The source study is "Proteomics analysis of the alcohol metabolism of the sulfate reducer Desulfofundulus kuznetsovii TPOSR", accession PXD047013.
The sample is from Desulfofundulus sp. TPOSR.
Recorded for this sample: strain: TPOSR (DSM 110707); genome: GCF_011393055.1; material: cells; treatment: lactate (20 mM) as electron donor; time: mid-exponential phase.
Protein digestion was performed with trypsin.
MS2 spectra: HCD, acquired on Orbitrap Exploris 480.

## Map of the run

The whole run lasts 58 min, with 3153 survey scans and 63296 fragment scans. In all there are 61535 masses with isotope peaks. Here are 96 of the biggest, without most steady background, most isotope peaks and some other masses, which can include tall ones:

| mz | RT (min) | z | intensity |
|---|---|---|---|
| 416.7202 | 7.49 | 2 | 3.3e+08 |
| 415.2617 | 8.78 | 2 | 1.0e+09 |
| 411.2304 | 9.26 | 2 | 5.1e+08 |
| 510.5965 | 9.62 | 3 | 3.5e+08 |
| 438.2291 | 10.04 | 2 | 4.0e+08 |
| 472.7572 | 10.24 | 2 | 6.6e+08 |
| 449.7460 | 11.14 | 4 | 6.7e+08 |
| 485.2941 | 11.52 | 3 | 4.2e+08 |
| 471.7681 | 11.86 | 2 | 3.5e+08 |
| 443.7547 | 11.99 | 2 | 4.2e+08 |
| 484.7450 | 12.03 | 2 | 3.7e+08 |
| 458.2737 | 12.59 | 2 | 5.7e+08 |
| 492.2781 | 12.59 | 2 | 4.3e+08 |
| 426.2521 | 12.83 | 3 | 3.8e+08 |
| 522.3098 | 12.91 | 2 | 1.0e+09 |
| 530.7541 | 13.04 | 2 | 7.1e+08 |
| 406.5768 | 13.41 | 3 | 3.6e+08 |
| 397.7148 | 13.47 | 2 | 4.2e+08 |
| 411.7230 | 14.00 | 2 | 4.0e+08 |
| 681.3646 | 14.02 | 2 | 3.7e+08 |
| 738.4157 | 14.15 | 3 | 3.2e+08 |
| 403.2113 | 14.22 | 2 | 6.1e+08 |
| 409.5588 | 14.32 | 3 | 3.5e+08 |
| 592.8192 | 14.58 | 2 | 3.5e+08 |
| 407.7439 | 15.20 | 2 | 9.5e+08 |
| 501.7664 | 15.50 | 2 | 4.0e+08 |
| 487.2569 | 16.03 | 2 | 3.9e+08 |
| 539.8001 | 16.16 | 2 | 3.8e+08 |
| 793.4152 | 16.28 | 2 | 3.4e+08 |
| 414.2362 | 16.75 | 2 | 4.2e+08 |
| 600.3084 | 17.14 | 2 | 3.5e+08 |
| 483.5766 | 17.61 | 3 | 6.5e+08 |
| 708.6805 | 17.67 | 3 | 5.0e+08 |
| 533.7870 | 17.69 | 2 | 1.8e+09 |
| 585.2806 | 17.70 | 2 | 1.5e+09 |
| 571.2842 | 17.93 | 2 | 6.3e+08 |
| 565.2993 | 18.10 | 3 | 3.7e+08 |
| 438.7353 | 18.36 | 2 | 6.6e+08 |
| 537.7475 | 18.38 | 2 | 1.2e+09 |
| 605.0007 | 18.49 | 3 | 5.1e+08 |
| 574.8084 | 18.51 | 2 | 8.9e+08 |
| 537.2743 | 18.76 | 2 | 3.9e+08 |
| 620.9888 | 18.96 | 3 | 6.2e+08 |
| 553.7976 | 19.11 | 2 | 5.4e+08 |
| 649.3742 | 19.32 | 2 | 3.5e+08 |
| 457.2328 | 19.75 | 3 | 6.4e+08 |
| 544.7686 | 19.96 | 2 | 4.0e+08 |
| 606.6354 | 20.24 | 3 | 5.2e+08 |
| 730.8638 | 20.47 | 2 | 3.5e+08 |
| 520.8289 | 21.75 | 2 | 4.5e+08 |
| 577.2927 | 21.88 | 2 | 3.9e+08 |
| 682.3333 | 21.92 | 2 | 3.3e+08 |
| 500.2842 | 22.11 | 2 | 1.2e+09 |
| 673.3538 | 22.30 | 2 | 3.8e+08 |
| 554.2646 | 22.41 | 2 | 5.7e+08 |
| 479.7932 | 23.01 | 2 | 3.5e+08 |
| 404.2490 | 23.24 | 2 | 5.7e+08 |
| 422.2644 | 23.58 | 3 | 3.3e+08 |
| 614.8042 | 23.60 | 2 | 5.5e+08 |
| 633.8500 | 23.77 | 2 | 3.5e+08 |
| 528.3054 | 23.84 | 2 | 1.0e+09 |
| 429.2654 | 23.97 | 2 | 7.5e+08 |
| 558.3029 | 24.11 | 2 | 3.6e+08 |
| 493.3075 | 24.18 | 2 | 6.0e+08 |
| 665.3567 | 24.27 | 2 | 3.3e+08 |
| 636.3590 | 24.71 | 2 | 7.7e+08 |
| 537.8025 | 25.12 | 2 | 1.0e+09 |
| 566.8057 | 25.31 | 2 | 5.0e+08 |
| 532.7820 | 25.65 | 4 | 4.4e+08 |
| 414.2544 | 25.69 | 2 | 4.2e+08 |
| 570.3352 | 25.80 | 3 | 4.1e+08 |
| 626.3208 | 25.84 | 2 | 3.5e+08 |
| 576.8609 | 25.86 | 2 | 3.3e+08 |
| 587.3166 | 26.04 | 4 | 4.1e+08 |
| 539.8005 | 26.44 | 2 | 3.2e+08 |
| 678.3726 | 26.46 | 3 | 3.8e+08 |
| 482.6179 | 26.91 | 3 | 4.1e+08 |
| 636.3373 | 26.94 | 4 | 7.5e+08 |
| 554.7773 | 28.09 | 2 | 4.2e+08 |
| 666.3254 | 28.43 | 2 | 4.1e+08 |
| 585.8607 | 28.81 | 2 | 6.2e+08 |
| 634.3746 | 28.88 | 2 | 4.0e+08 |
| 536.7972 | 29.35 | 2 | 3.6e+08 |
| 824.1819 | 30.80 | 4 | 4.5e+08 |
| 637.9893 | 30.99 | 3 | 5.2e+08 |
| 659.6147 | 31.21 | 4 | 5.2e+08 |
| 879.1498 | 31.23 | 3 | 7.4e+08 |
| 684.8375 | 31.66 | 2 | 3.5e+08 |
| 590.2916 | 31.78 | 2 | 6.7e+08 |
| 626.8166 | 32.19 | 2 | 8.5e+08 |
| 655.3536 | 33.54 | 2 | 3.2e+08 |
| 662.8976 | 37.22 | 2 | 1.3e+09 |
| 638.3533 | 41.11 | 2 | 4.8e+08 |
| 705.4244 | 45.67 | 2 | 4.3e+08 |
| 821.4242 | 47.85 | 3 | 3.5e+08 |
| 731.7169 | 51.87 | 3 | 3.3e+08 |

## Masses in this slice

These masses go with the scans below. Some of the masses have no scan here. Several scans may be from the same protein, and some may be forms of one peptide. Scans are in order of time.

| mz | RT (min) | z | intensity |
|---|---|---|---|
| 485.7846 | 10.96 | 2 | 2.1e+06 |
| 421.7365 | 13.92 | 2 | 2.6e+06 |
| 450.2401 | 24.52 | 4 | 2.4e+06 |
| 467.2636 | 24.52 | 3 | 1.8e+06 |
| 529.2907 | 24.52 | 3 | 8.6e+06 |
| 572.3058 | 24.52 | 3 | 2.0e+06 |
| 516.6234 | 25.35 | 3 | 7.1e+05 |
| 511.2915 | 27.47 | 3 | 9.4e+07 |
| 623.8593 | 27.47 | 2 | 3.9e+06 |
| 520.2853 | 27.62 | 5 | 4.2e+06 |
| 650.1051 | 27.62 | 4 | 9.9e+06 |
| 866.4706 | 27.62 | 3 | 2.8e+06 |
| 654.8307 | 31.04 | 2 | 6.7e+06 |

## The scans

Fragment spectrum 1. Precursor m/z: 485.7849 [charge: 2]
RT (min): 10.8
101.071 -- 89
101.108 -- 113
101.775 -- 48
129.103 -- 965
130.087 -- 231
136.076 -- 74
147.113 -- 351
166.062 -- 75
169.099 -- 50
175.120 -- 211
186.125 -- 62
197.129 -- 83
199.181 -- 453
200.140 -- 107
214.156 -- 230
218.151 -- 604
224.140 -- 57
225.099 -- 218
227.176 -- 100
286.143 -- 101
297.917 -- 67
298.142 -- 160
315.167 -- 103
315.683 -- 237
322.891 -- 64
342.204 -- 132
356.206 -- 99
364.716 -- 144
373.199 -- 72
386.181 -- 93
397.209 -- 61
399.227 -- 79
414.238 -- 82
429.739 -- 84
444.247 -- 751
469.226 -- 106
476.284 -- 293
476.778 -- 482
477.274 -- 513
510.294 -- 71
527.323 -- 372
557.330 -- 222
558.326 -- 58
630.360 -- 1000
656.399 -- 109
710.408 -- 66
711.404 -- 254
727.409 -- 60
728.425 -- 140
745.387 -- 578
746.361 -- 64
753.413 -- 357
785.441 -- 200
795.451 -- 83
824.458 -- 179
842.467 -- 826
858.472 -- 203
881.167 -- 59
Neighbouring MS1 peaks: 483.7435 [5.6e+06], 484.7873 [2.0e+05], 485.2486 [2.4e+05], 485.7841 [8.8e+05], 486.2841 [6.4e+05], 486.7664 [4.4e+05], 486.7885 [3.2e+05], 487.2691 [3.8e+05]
Identified fragments:
- y1-H2O, 129.103
- y8, 842.467
- y4, 444.247
- y2, 218.151
- p-NH3^2+, 477.274
- p-H2O^2+, 476.778
- b5, 527.323
- b7, 753.413
- y1, 147.113
- y1-NH3, 130.087
- y5, 557.330
- y7, 785.441
- b8, 824.458
- b3-NH3, 298.142
- internal EVL, 342.204
- a1, 101.108
- y6, 656.399
- y2-H2O, 200.140
- b3, 315.167
- internal GEV, 286.143
- b4, 414.238
- internal GEVL, 399.227
- b5-NH3, 510.294
- b2, 186.125
- b4-NH3, 397.209
- b2-NH3, 169.099
Candidate sequences:
- KGEVLPEAK, confident

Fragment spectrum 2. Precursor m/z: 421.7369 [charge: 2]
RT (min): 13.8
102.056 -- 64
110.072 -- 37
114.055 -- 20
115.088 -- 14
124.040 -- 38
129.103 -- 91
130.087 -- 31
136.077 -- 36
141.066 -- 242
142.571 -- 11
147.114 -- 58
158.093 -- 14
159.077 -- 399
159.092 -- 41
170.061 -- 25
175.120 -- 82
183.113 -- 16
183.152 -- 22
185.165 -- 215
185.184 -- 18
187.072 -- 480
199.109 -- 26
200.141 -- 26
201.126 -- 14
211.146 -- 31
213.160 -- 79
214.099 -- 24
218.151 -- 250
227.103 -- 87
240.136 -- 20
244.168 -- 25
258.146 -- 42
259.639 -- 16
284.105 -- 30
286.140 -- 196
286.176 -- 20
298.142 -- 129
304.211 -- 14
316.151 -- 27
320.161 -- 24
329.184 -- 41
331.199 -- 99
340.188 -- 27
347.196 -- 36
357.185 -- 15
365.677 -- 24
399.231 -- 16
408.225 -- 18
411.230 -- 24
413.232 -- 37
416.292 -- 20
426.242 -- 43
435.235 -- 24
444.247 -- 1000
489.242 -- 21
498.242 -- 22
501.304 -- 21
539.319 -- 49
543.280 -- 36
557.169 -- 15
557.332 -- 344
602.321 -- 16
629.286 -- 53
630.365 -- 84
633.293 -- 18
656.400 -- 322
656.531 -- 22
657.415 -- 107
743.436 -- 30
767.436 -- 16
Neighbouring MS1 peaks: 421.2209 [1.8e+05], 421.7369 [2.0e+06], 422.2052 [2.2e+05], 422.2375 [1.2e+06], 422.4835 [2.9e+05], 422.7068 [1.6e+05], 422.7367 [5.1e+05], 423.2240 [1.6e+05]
Compared with scan 1, this peptide measures about 128.10 Da lighter. Recurring here: scan 1's y1, y2, y4, y5 and y6. Moved by the same mass: that scan's b3 to 187.072 (b2 here), b4 to 286.140 (b3 here).
Identified fragments:
- y4, 444.247
- b2, 187.072
- a2, 159.077
- y5, 557.332
- y6, 656.400
- y2, 218.151
- internal VL-CO, 185.165
- b3, 286.140
- internal PEA, 298.142
- y1-H2O, 129.103
- internal PE, 227.103
- internal VL, 213.160
- E immonium, 102.056
- y1, 147.114
- y5-H2O, 539.319
- a3, 258.146
- y3-H2O, 329.184
- y3, 347.196
- y1-NH3, 130.087
- internal LP, 211.146
- internal LPE, 340.188
- internal PE-CO, 199.109
- y2-H2O, 200.141
- internal LP-CO, 183.152
- y7-H2O, 767.436
- y2-NH3, 201.126
Candidate sequences:
- GEVLPEAK, confident

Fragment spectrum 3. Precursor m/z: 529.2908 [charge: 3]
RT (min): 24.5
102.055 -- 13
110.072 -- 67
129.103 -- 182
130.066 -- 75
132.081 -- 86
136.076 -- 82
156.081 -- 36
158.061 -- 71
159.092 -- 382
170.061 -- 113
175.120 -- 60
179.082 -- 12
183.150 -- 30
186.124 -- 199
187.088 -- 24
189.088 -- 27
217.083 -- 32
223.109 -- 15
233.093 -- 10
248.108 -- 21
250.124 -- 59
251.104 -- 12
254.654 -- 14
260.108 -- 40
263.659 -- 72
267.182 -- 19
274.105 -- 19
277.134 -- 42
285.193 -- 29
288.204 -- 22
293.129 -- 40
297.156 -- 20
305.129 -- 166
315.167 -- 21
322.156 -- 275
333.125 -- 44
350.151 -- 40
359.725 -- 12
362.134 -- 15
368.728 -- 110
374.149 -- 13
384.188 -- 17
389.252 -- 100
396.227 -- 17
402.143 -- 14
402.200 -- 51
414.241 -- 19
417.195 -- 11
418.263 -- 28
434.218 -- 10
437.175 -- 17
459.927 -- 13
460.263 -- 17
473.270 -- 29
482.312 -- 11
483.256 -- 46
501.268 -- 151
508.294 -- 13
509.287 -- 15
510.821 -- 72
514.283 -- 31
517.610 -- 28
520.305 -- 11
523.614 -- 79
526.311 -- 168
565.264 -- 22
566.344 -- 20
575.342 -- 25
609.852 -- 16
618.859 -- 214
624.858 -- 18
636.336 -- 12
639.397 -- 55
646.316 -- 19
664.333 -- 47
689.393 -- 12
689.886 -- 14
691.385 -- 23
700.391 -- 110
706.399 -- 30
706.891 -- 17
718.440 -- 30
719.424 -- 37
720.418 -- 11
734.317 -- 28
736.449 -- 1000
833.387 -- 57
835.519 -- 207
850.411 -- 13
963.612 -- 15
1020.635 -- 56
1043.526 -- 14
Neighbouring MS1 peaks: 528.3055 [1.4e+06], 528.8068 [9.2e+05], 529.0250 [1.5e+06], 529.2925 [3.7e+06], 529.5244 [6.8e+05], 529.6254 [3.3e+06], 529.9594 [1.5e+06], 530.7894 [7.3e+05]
Identified fragments:
- y6, 736.449
- W immonium, 159.092
- a2, 322.156
- y11^2+, 618.859
- y7, 835.519
- y3-H2O^2+, 186.124
- y4, 526.311
- y6^2+, 368.728
- y12^2+, 700.391
- y3, 389.252
- Y immonium, 136.076
- p-NH3^3+, 523.614
- y9^2+, 510.821
- y4^2+, 263.659
- H immonium, 110.072
- y1, 175.120
- b7-NH3, 833.387
- y9, 1020.635
- y5, 639.397
- internal SEGK, 402.200
- b2, 350.151
- y6-NH3, 719.424
- internal SE, 217.083
- y6-H2O, 718.440
- internal GKV, 285.193
- y7^2+, 418.263
- b6-NH3, 734.317
- internal SE-CO, 189.088
- y10^2+, 575.342
- y12-H2O^2+, 691.385
- y2, 288.204
- internal EGK, 315.167
- internal EGK-H2O, 297.156
- internal SEG, 274.105
- y11-H2O^2+, 609.852
- internal YS-CO, 223.109
- y8, 963.612
- y4-NH3, 509.287
- y4-H2O^2+, 254.654
- b9-NH3, 1043.526
- E immonium, 102.055
- b7, 850.411
- internal YS, 251.104
- y6-H2O^2+, 359.725
- b7-NH3^2+, 417.195
- y8^2+, 482.312
- internal YS-H2O, 233.093
Candidate sequences:
- WYSEGKVPLHTLR, confident

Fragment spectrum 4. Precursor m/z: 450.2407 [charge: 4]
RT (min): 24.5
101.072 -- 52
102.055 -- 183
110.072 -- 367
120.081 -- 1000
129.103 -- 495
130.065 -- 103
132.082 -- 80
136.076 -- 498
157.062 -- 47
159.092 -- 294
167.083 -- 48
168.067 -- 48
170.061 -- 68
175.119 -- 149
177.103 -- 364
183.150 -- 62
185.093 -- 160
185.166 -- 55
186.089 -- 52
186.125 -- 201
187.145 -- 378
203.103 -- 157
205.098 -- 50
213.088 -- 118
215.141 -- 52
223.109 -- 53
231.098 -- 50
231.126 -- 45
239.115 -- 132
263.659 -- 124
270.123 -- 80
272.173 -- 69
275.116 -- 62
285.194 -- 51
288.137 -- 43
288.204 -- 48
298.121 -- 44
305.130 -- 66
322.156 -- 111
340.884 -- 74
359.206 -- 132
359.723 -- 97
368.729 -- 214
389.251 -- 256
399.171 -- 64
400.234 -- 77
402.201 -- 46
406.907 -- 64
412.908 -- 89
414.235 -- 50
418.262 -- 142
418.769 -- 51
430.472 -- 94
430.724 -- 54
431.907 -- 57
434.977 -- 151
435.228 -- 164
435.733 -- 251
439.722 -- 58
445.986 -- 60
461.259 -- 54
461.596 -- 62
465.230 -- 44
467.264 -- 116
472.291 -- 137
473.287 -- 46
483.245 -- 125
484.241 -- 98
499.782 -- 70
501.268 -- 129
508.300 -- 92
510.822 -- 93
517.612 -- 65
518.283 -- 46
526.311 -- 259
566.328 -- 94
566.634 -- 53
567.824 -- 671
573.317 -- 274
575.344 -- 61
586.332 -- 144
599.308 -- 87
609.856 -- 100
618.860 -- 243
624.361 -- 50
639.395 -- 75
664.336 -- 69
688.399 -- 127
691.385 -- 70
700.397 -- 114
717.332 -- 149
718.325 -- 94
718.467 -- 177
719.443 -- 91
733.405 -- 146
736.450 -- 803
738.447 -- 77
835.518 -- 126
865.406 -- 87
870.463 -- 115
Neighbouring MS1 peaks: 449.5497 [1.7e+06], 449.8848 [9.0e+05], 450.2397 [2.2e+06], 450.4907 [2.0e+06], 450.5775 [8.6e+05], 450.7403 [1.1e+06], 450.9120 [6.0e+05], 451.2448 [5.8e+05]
Relative to scan 3, this peptide measures about 212.08 Da heavier. The two peak together, so the shorter may have broken off the longer in the ion source. The peaks in common include scan 3's y4^2+, y5, y6, y6^2+, y7, y7^2+, y9^2+ and y10^2+.
Identified fragments:
- y6, 736.450
- Y immonium, 136.076
- H immonium, 110.072
- W immonium, 159.092
- y4, 526.311
- y3, 389.251
- y6^2+, 368.729
- y3-H2O^2+, 186.125
- E immonium, 102.055
- a2, 203.103
- y1, 175.119
- y7^2+, 418.262
- y7, 835.518
- y4^2+, 263.659
- b2-H2O, 213.088
- y11^2+, 609.856
- y6-H2O^2+, 359.723
- y9^2+, 510.822
- y4-H2O, 508.300
- y5, 639.395
- y9^3+, 340.884
- y12^2+, 691.385
- y11^3+, 406.907
- b3-H2O, 399.171
- y12^3+ 13C, 461.596
- y10^2+, 575.344
- p-NH3^4+, 445.986
- y12^3+, 461.259
- internal GKV, 285.194
- b2, 231.098
- internal EGKV, 414.235
- y2, 288.204
Candidate sequences:
- TEWYS[Dehydrated]EGKVPLHTLR, possible
- TE[Dehydrated]WYSEGKVPLHTLR, unlikely
- T[Dehydrated]EWYSEGKVPLHTLR, unlikely
- TEWYSE[Dehydrated]GKVPLHTLR, unlikely
The doubt is over which residue is modified.

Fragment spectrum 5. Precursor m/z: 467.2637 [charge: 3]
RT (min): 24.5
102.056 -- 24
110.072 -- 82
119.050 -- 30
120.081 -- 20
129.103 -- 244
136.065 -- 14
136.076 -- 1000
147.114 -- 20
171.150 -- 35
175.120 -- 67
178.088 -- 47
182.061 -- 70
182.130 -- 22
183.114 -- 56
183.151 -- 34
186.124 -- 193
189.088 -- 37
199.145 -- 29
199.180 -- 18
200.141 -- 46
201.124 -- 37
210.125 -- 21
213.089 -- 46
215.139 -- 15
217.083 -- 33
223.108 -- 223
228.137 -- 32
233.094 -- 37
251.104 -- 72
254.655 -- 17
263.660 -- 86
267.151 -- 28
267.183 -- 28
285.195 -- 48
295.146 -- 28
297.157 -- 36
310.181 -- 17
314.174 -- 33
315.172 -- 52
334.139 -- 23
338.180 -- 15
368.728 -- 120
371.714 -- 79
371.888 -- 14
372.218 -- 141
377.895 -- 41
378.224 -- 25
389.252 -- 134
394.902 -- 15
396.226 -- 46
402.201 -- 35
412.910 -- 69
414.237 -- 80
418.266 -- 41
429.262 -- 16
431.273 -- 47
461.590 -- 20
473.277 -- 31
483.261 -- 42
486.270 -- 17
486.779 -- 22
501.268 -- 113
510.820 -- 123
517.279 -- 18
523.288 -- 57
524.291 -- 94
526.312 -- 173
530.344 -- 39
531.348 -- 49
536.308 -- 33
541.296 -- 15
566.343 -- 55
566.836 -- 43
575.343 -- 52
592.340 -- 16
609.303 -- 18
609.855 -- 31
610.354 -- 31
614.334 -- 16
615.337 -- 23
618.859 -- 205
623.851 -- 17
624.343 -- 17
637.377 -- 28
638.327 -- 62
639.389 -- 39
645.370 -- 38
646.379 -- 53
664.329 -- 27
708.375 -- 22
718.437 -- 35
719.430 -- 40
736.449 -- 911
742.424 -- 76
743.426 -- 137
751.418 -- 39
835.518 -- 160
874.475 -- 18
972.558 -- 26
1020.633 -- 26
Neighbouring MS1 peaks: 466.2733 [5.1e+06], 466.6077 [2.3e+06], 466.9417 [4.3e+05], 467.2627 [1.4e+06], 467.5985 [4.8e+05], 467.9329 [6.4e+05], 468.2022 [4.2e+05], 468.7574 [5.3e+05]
Against scan 3, this peptide measures about 186.08 Da lighter. The two peak together, so the shorter may have broken off the longer in the ion source. Shared peaks include that scan's y6, y6^2+, y7, y7^2+, y9, y9^2+, y10^2+ and y11^2+. Moved by the same mass: scan 3's b7 to 664.329 (b6 here).
Identified fragments:
- Y immonium, 136.076
- y6, 736.449
- a2, 223.108
- y11^2+, 618.859
- y3-H2O^2+, 186.124
- y4, 526.312
- y7, 835.518
- y3, 389.252
- y9^2+, 510.820
- y6^2+, 368.728
- y4^2+, 263.660
- H immonium, 110.072
- internal EGKV, 414.237
- b2, 251.104
- y11^3+, 412.910
- y1, 175.120
- y10-H2O^2+, 566.343
- y10^2+, 575.343
- internal GKV, 285.195
- y7^2+, 418.266
- internal SE-CO, 189.088
- b2-H2O, 233.094
- internal SEGK, 402.201
- y6-H2O, 718.437
- internal SE, 217.083
- y11-H2O^2+ 13C, 610.354
- y11-H2O^2+, 609.855
- b6, 664.329
- y9, 1020.633
- E immonium, 102.056
- p-NH3^3+, 461.590
- b8, 874.475
- y4-H2O^2+, 254.655
- internal TL, 215.139
Candidate sequences:
- YSEGKVPLHTLR, confident

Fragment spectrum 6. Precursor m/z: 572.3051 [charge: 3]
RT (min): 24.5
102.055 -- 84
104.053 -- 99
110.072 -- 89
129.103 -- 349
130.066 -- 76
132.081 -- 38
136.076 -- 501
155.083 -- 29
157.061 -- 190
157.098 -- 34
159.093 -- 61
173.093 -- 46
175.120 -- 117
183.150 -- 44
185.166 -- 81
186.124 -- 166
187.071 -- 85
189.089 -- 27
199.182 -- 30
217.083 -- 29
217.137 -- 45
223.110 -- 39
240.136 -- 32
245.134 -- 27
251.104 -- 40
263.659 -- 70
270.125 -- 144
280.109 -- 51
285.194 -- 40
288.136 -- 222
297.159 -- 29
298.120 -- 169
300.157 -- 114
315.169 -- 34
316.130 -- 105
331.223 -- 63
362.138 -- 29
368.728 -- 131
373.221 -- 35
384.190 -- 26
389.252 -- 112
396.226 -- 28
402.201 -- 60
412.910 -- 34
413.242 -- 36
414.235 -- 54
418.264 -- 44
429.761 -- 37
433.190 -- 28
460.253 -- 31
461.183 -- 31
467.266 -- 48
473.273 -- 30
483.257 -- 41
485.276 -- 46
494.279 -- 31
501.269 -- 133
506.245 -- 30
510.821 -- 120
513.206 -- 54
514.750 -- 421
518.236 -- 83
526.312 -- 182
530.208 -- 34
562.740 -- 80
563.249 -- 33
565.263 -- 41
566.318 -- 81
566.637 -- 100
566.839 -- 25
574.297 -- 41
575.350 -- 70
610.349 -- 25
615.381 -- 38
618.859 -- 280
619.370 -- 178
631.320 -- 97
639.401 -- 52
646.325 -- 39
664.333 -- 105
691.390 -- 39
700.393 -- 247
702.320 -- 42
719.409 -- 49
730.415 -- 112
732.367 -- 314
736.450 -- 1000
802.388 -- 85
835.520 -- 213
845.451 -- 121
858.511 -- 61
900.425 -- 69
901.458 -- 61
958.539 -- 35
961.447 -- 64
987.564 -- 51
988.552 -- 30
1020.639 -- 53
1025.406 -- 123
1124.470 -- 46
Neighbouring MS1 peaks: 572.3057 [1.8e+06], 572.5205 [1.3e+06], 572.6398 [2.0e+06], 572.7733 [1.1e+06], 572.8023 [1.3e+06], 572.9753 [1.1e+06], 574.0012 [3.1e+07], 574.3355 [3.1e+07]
Compared with scan 3, this peptide measures about 129.04 Da heavier. The two peak together, so the shorter may have broken off the longer in the ion source. The peaks in common include that scan's y6^2+, y7, y7^2+, y9, y9^2+, y10^2+, y11^2+ and y12^2+.
Identified fragments:
- y6, 736.450
- Y immonium, 136.076
- y11^2+, 618.859
- y12^2+, 700.393
- a2, 288.136
- y7, 835.520
- y4, 526.312
- b2-H2O, 298.120
- y3-H2O^2+, 186.124
- y6^2+, 368.728
- y9^2+, 510.821
- y1, 175.120
- y3, 389.252
- b2, 316.130
- H immonium, 110.072
- internal EG, 187.071
- a1, 102.055
- y4^2+, 263.659
- y10^2+, 575.350
- b8-H2O, 961.447
- W immonium, 159.093
- internal SEGK, 402.201
- internal EGKV, 414.235
- y9, 1020.639
- y5, 639.401
- y12^3+, 467.266
- y7^2+, 418.264
- internal YS, 251.104
- internal GKV, 285.194
- y12-H2O^2+, 691.390
- internal YS-CO, 223.110
- y11^3+ 13C, 413.242
- y11^3+, 412.910
- internal EGK, 315.169
- b3-H2O, 461.183
- internal SE, 217.083
- internal EGK-H2O, 297.159
- internal SE-CO, 189.089
- y11-NH3^2+, 610.349
Candidate sequences:
- EWYSEGKVPLHTLR, confident

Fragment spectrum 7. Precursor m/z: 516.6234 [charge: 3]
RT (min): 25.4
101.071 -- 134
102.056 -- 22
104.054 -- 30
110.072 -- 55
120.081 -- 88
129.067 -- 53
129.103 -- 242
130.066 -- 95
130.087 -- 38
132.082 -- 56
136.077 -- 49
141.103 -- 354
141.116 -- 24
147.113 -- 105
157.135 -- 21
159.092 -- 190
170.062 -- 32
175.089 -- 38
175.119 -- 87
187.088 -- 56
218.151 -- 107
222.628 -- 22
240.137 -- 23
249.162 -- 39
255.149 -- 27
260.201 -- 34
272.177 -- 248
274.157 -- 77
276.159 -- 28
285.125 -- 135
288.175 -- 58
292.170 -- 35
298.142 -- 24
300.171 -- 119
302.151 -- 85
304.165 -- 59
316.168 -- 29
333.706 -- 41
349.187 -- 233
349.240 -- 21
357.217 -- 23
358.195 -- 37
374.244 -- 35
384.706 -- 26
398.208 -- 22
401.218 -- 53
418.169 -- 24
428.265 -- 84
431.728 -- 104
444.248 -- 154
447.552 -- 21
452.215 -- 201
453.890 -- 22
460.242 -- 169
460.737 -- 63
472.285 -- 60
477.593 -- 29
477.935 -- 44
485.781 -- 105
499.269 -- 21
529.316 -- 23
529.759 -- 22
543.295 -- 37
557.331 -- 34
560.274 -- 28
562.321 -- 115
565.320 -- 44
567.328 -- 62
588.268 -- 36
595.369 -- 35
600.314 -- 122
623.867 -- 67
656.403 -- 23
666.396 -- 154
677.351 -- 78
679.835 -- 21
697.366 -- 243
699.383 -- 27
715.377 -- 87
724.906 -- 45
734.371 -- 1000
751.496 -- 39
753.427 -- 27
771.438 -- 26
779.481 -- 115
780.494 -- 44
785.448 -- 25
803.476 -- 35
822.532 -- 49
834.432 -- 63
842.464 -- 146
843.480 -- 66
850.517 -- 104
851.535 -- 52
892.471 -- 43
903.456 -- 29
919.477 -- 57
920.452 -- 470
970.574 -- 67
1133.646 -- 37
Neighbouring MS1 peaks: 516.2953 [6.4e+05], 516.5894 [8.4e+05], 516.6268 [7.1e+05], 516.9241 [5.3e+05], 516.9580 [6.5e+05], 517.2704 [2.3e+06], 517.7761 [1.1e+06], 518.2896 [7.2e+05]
Against scan 1, the neutral mass is about 577.29 Da heavier. Recurring here: scan 1's y1, y2, y4, y5, y6, y7 and y8. Shifted by that mass: that scan's b3 to 892.471 (b7 here).
Identified fragments:
- y1-H2O, 129.103
- W immonium, 159.092
- y4, 444.248
- y8, 842.464
- y2, 218.151
- y1, 147.113
- y9^2+, 485.781
- b2, 302.151
- a2, 274.157
- y11^2+, 623.867
- y9, 970.574
- y10^2+, 567.328
- Y immonium, 136.077
- y12^2+, 724.906
- b7, 892.471
- y1-NH3, 130.087
- y10, 1133.646
- y5, 557.331
- y7-NH3^2+, 384.706
- y7, 785.448
- y6, 656.403
- y4^2+, 222.628
- E immonium, 102.056
Candidate sequences:
- VW[Oxidation]IYKGEVLPEAK, probable

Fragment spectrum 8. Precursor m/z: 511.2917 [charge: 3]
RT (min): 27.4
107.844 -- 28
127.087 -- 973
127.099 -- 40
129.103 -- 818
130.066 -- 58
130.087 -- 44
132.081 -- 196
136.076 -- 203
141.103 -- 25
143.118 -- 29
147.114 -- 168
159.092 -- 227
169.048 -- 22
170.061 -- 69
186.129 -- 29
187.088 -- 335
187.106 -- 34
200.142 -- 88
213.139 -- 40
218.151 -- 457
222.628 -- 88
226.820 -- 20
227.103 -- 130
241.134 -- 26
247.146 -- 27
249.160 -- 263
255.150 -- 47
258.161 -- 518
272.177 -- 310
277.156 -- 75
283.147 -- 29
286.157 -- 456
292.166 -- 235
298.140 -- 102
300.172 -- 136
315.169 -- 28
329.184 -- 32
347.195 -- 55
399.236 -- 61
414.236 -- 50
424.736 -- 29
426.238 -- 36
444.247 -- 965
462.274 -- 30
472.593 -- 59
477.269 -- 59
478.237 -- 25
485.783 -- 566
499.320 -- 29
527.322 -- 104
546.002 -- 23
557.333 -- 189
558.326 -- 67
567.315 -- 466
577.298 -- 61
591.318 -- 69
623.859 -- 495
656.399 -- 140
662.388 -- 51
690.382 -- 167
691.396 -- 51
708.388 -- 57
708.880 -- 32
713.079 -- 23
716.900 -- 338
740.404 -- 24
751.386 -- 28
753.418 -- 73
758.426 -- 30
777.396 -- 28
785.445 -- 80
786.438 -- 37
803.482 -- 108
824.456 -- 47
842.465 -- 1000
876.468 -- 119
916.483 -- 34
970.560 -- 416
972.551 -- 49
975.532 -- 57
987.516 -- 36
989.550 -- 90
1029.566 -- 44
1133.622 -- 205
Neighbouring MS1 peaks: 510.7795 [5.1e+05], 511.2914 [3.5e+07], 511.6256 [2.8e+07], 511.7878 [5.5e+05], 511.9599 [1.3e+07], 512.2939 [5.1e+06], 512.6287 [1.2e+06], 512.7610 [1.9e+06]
Against scan 7, the neutral mass is about 16.00 Da lighter. Recurring here: that scan's y6, y7, y8, y9, y9^2+, y10, y10^2+ and y11^2+. Shifted by that mass, divided by the ion's charge: that scan's b2 to 286.157, b7 to 876.468, y12^2+ to 716.900.
Identified fragments:
- y8, 842.465
- y4, 444.247
- y1-H2O, 129.103
- y9^2+, 485.783
- a2, 258.161
- y11^2+, 623.859
- y10^2+, 567.315
- y2, 218.151
- b2, 286.157
- y9, 970.560
- y12^2+, 716.900
- internal WI-CO, 272.177
- internal IY-CO, 249.160
- internal YK, 292.166
- W immonium, 159.092
- y10, 1133.622
- Y immonium, 136.076
- y5, 557.333
- y1, 147.114
- y6, 656.399
- internal WI, 300.172
- internal PE, 227.103
- b7, 876.468
- internal PEA, 298.140
- y4^2+, 222.628
- y2-H2O, 200.142
- y7, 785.445
- internal IY, 277.156
- b3, 399.236
- y9-NH3^2+, 477.269
- y12-NH3^2+, 708.388
- b8, 975.532
- y3, 347.195
- internal KGEV, 414.236
- y8-H2O, 824.456
- y1-NH3, 130.087
- y4-H2O, 426.238
- y3-H2O, 329.184
- internal IYKG, 462.274
- internal KGE, 315.169
Candidate sequences:
- VWIYKGEVLPEAK, confident

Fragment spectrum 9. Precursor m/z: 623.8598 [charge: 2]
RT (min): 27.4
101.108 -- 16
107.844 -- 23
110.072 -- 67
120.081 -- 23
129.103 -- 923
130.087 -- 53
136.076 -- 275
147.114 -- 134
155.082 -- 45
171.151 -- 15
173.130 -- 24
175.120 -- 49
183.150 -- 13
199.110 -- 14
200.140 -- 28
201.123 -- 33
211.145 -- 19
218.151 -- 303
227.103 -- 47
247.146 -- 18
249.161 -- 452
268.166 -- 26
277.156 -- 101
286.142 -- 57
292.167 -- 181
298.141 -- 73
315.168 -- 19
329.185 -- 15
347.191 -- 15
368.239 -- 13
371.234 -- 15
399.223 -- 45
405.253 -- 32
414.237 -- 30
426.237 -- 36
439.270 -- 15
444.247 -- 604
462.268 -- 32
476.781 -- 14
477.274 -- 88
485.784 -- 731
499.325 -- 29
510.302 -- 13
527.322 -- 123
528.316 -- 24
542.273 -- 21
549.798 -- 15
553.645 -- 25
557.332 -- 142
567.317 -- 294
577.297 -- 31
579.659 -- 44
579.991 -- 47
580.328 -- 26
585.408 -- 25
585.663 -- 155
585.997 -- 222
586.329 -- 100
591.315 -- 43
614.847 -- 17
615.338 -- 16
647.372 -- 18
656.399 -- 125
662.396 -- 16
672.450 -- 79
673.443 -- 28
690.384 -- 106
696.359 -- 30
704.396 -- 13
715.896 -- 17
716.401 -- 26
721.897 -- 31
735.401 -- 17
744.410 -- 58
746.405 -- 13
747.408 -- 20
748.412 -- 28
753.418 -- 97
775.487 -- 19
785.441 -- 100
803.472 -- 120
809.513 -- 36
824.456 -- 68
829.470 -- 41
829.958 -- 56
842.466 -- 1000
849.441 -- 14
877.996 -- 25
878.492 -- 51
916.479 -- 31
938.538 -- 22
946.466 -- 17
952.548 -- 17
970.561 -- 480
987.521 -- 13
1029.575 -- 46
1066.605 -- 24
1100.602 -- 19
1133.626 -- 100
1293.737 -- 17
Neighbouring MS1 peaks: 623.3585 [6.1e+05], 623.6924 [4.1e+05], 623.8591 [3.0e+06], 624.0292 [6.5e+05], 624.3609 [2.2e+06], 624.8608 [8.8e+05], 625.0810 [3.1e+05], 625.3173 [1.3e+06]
Relative to scan 1, the neutral mass is about 276.15 Da heavier. Recurring here: scan 1's y1, y2, y4, y5, y6, y7 and y8. Moved by the same mass: that scan's b2 to 462.268 (b4 here), b3 to 591.315 (b5 here), b4 to 690.384 (b6 here), b5 to 803.472 (b7 here), b7 to 1029.575 (b9 here).
Identified fragments:
- y8, 842.466
- y1-H2O, 129.103
- y9^2+, 485.784
- y4, 444.247
- y9, 970.561
- a2, 249.161
- y2, 218.151
- y10^2+, 567.317
- Y immonium, 136.076
- internal YK, 292.167
- y5, 557.332
- y1, 147.114
- y6, 656.399
- b7, 803.472
- b6, 690.384
- b2, 277.156
- y7, 785.441
- y10, 1133.626
- y9-NH3^2+, 477.274
- internal PEA, 298.141
- y8-H2O, 824.456
- internal GEV, 286.142
- y1-NH3, 130.087
- internal PE, 227.103
- b9, 1029.575
- internal GEVL, 399.223
- b5, 591.315
- y4-H2O, 426.237
- y2-NH3, 201.123
- b3, 405.253
- b4, 462.268
- internal KGEV, 414.237
- y2-H2O, 200.140
- b10, 1100.602
- internal KGE, 315.168
- internal LP, 211.145
- p-H2O^2+, 614.847
- y9-H2O, 952.548
- K immonium, 101.108
- y3, 347.191
- y3-H2O, 329.185
- y9-H2O^2+, 476.781
- internal PE-CO, 199.110
- internal LP-CO, 183.150
Candidate sequences:
- IYKGEVLPEAK, confident

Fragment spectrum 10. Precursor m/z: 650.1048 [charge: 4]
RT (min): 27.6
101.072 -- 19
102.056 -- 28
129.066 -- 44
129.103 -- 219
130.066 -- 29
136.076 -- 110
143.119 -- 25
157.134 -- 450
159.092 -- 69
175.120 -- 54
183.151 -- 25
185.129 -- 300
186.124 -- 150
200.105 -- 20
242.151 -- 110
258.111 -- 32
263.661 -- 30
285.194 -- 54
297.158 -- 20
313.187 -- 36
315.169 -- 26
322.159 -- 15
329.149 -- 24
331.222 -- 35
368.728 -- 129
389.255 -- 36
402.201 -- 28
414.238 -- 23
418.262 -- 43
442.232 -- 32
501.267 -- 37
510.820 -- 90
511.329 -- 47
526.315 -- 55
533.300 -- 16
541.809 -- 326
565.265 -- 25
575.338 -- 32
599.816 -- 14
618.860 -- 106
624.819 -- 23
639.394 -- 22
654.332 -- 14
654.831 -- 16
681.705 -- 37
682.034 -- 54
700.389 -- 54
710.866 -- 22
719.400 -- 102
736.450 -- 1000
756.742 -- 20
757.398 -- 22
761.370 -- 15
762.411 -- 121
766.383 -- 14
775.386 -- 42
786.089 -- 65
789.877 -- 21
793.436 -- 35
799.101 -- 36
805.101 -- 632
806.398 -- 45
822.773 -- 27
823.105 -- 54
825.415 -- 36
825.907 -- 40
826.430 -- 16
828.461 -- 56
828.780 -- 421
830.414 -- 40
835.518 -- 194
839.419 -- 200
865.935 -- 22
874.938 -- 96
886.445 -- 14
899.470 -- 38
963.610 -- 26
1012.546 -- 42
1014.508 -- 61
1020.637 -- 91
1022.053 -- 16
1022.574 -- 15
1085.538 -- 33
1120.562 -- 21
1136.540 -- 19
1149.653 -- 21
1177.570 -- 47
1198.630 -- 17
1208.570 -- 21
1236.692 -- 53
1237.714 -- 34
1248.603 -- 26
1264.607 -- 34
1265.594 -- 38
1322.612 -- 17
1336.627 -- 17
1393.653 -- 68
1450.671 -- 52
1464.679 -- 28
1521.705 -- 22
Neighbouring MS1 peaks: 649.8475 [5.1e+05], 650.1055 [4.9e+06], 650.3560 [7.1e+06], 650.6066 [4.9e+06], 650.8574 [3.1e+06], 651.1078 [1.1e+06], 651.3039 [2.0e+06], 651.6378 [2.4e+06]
Relative to scan 6, this peptide measures about 882.50 Da heavier. The peaks in common include scan 6's y6^2+, y7, y7^2+, y9, y9^2+, y10^2+, y11^2+ and y12^2+. Moved by the same mass: that scan's b2 to 1198.630 (b11 here).
Identified fragments:
- y6, 736.450
- y21^3+, 805.101
- a2, 157.134
- y22^3+, 828.780
- b2, 185.129
- y7, 835.518
- y3-H2O^2+, 186.124
- y6^2+, 368.728
- y19^3+, 762.411
- b3, 242.151
- Y immonium, 136.076
- y11^2+, 618.860
- y18^3+, 719.400
- y9, 1020.637
- y9^2+, 510.820
- W immonium, 159.092
- y20^3+, 786.089
- y4, 526.315
- y12^2+, 700.389
- y17^3+ 13C, 682.034
- y1, 175.120
- a4, 285.194
- y11, 1236.692
- internal AG, 129.066
- y7^2+, 418.262
- b10, 1012.546
- y15-H2O^2+, 899.470
- y17^3+, 681.705
- y3, 389.255
- b4, 313.187
- y13^2+, 793.436
- internal GAE, 258.111
- b5, 442.232
- y10^2+, 575.338
- y4^2+, 263.661
- internal SEGK, 402.201
- E immonium, 102.056
- y8, 963.610
- internal EGK, 315.169
- internal AGAE, 329.149
- a5, 414.238
- y5, 639.394
- internal AGA, 200.105
- internal EGK-H2O, 297.158
- internal AG-CO, 101.072
- b11, 1198.630
- y17^2+, 1022.053
- b11^2+, 599.816
Candidate sequences:
- LAGAEIARTEWYSEGKVPLHTLR, confident

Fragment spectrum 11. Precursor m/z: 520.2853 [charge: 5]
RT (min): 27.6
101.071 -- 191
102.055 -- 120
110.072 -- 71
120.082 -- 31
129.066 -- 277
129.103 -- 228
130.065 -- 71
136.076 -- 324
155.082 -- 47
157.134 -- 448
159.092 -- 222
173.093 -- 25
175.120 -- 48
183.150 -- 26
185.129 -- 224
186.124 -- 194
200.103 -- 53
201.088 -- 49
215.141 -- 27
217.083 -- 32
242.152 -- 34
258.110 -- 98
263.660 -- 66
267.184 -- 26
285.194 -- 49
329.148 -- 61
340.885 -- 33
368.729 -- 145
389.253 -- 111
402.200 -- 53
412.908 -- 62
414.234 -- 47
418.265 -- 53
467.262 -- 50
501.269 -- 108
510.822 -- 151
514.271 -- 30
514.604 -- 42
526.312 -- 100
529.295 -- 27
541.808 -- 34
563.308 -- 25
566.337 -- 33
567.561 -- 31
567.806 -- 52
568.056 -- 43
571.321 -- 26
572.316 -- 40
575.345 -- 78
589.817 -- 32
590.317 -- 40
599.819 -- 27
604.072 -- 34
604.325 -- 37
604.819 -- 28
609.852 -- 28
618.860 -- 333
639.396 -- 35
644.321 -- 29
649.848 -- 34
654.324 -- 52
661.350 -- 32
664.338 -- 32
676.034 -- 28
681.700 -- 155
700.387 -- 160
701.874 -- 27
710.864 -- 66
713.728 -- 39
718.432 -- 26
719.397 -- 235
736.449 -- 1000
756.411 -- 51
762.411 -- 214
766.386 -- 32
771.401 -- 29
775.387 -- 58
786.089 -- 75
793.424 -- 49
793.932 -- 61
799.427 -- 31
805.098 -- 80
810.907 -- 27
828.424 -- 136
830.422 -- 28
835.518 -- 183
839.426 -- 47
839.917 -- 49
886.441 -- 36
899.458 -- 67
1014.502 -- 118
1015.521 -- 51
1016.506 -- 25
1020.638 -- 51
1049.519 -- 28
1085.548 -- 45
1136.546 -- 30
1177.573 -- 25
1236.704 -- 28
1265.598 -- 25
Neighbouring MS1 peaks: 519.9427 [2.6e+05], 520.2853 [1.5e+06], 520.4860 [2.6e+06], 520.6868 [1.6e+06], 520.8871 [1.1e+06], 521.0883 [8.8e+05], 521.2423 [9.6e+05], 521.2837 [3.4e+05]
The same neutral mass as scan 10, in a different charge state and at about the same time. Shared peaks include that scan's y11^2+, y12^2+, y13^2+, y17^3+, y18^3+, y19^3+, y20^3+ and y21^3+.
Identified fragments:
- y6, 736.449
- a2, 157.134
- y11^2+, 618.860
- Y immonium, 136.076
- internal AG, 129.066
- y18^3+, 719.397
- b2, 185.129
- W immonium, 159.092
- y19^3+, 762.411
- y3-H2O^2+, 186.124
- internal AG-CO, 101.071
- y7, 835.518
- y12^2+, 700.387
- y17^3+, 681.700
- y9^2+, 510.822
- y6^2+, 368.729
- E immonium, 102.055
- y3, 389.253
- y4, 526.312
- internal GAE, 258.110
- y21^3+, 805.098
- y10^2+, 575.345
- y20^3+, 786.089
- H immonium, 110.072
- y4^2+, 263.660
- y11^3+, 412.908
- internal AGAE, 329.148
- y13^2+ 13C, 793.932
- y7^2+, 418.265
- internal AGA, 200.103
- internal SEGK, 402.200
- y9, 1020.638
- y12^3+, 467.262
- internal AE, 201.088
- internal GKV, 285.194
- y13^2+, 793.424
- y1, 175.120
- internal EGKV, 414.234
- y5, 639.396
- b3, 242.152
- y10-H2O^2+, 566.337
- y9^3+, 340.885
- internal SE, 217.083
- y11, 1236.704
- y11-H2O^2+, 609.852
- b11^2+, 599.819
- y13^3+, 529.295
- internal TL, 215.141
- y6-H2O, 718.432
- internal AE-CO, 173.093
Candidate sequences:
- LAGAEIARTEWYSEGKVPLHTLR, confident

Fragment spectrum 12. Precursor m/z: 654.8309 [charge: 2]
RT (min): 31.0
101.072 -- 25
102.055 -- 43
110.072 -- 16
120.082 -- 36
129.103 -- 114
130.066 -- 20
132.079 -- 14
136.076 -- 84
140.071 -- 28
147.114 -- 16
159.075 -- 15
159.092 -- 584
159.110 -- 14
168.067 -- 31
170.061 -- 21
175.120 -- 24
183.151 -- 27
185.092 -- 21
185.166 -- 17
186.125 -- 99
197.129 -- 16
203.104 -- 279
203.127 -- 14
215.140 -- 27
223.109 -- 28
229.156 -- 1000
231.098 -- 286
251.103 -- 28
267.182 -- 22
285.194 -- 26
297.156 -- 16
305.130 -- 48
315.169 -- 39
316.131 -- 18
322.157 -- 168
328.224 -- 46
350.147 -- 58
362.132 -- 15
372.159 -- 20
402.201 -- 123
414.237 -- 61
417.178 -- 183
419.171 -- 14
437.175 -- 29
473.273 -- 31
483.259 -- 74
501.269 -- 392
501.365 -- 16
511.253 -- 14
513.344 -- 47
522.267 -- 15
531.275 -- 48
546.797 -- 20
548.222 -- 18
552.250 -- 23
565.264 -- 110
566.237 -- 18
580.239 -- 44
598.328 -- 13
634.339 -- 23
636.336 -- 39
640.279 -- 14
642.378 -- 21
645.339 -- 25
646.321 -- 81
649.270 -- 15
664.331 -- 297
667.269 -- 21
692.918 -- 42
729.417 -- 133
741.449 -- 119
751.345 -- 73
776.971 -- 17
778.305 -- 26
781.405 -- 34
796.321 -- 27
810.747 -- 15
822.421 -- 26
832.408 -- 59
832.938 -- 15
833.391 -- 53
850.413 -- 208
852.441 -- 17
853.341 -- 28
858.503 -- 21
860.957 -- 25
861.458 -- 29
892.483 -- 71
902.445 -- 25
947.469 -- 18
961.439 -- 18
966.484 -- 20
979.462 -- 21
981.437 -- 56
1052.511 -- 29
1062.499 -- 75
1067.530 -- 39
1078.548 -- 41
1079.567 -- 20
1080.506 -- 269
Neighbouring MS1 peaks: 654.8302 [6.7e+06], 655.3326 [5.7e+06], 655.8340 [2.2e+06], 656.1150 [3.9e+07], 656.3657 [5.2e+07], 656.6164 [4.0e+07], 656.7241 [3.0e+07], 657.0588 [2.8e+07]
Identified fragments:
- y2, 229.156
- W immonium, 159.092
- b2, 231.098
- a2, 203.104
- b9, 1080.506
- b3, 417.178
- y7, 729.417
- internal SEGK, 402.201
- internal GK, 186.125
- Y immonium, 136.076
- p-NH3^2+, 646.321
- b9-H2O, 1062.499
- y8, 892.483
- internal EGKV, 414.237
- b8, 981.437
- y9-NH3^2+, 531.275
- y5, 513.344
- y3, 328.224
- b4, 580.239
- E immonium, 102.055
- y9, 1078.548
- internal EGK, 315.169
- a9, 1052.511
- internal YS-CO, 223.109
- b7, 853.341
- internal YS, 251.103
- b6, 796.321
- internal GKV, 285.194
- b6-H2O, 778.305
- a4, 552.250
- y6, 642.378
- b5, 667.269
- internal EW, 316.131
- internal EGK-H2O, 297.156
- internal VP, 197.129
- b5-H2O, 649.270
Candidate sequences:
- TEWYSEGKVPL, confident

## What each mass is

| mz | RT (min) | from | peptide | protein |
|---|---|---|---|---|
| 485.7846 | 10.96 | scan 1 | KGEVLPEAK | rpsC |
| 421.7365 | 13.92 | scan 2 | GEVLPEAK | rpsC |
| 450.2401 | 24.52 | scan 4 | TEWYS[Dehydrated]EGKVPLHTLR (site uncertain) | rpsC |
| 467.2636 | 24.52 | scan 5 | YSEGKVPLHTLR | rpsC |
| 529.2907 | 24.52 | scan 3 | WYSEGKVPLHTLR | rpsC |
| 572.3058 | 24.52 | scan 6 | EWYSEGKVPLHTLR | rpsC |
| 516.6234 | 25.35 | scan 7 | VW[Oxidation]IYKGEVLPEAK | rpsC |
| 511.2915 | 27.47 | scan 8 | VWIYKGEVLPEAK | rpsC |
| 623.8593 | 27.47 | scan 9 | IYKGEVLPEAK | rpsC |
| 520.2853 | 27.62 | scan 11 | LAGAEIARTEWYSEGKVPLHTLR | rpsC |
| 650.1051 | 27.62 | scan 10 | LAGAEIARTEWYSEGKVPLHTLR | rpsC |
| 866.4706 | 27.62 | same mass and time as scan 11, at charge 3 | LAGAEIARTEWYSEGKVPLHTLR | rpsC |
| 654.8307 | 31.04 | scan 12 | TEWYSEGKVPL | rpsC |

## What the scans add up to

- Scans 1, 2, 3, 4, 5, 6, 7, 8, 9, 10, 11 and 12: 10 peptides of Small ribosomal subunit protein uS3 (rpsC, A0A1M6G884, Desulfofundulus thermosubterraneus). These scans cover residues 157-179 and 200-212 of its 229 residues.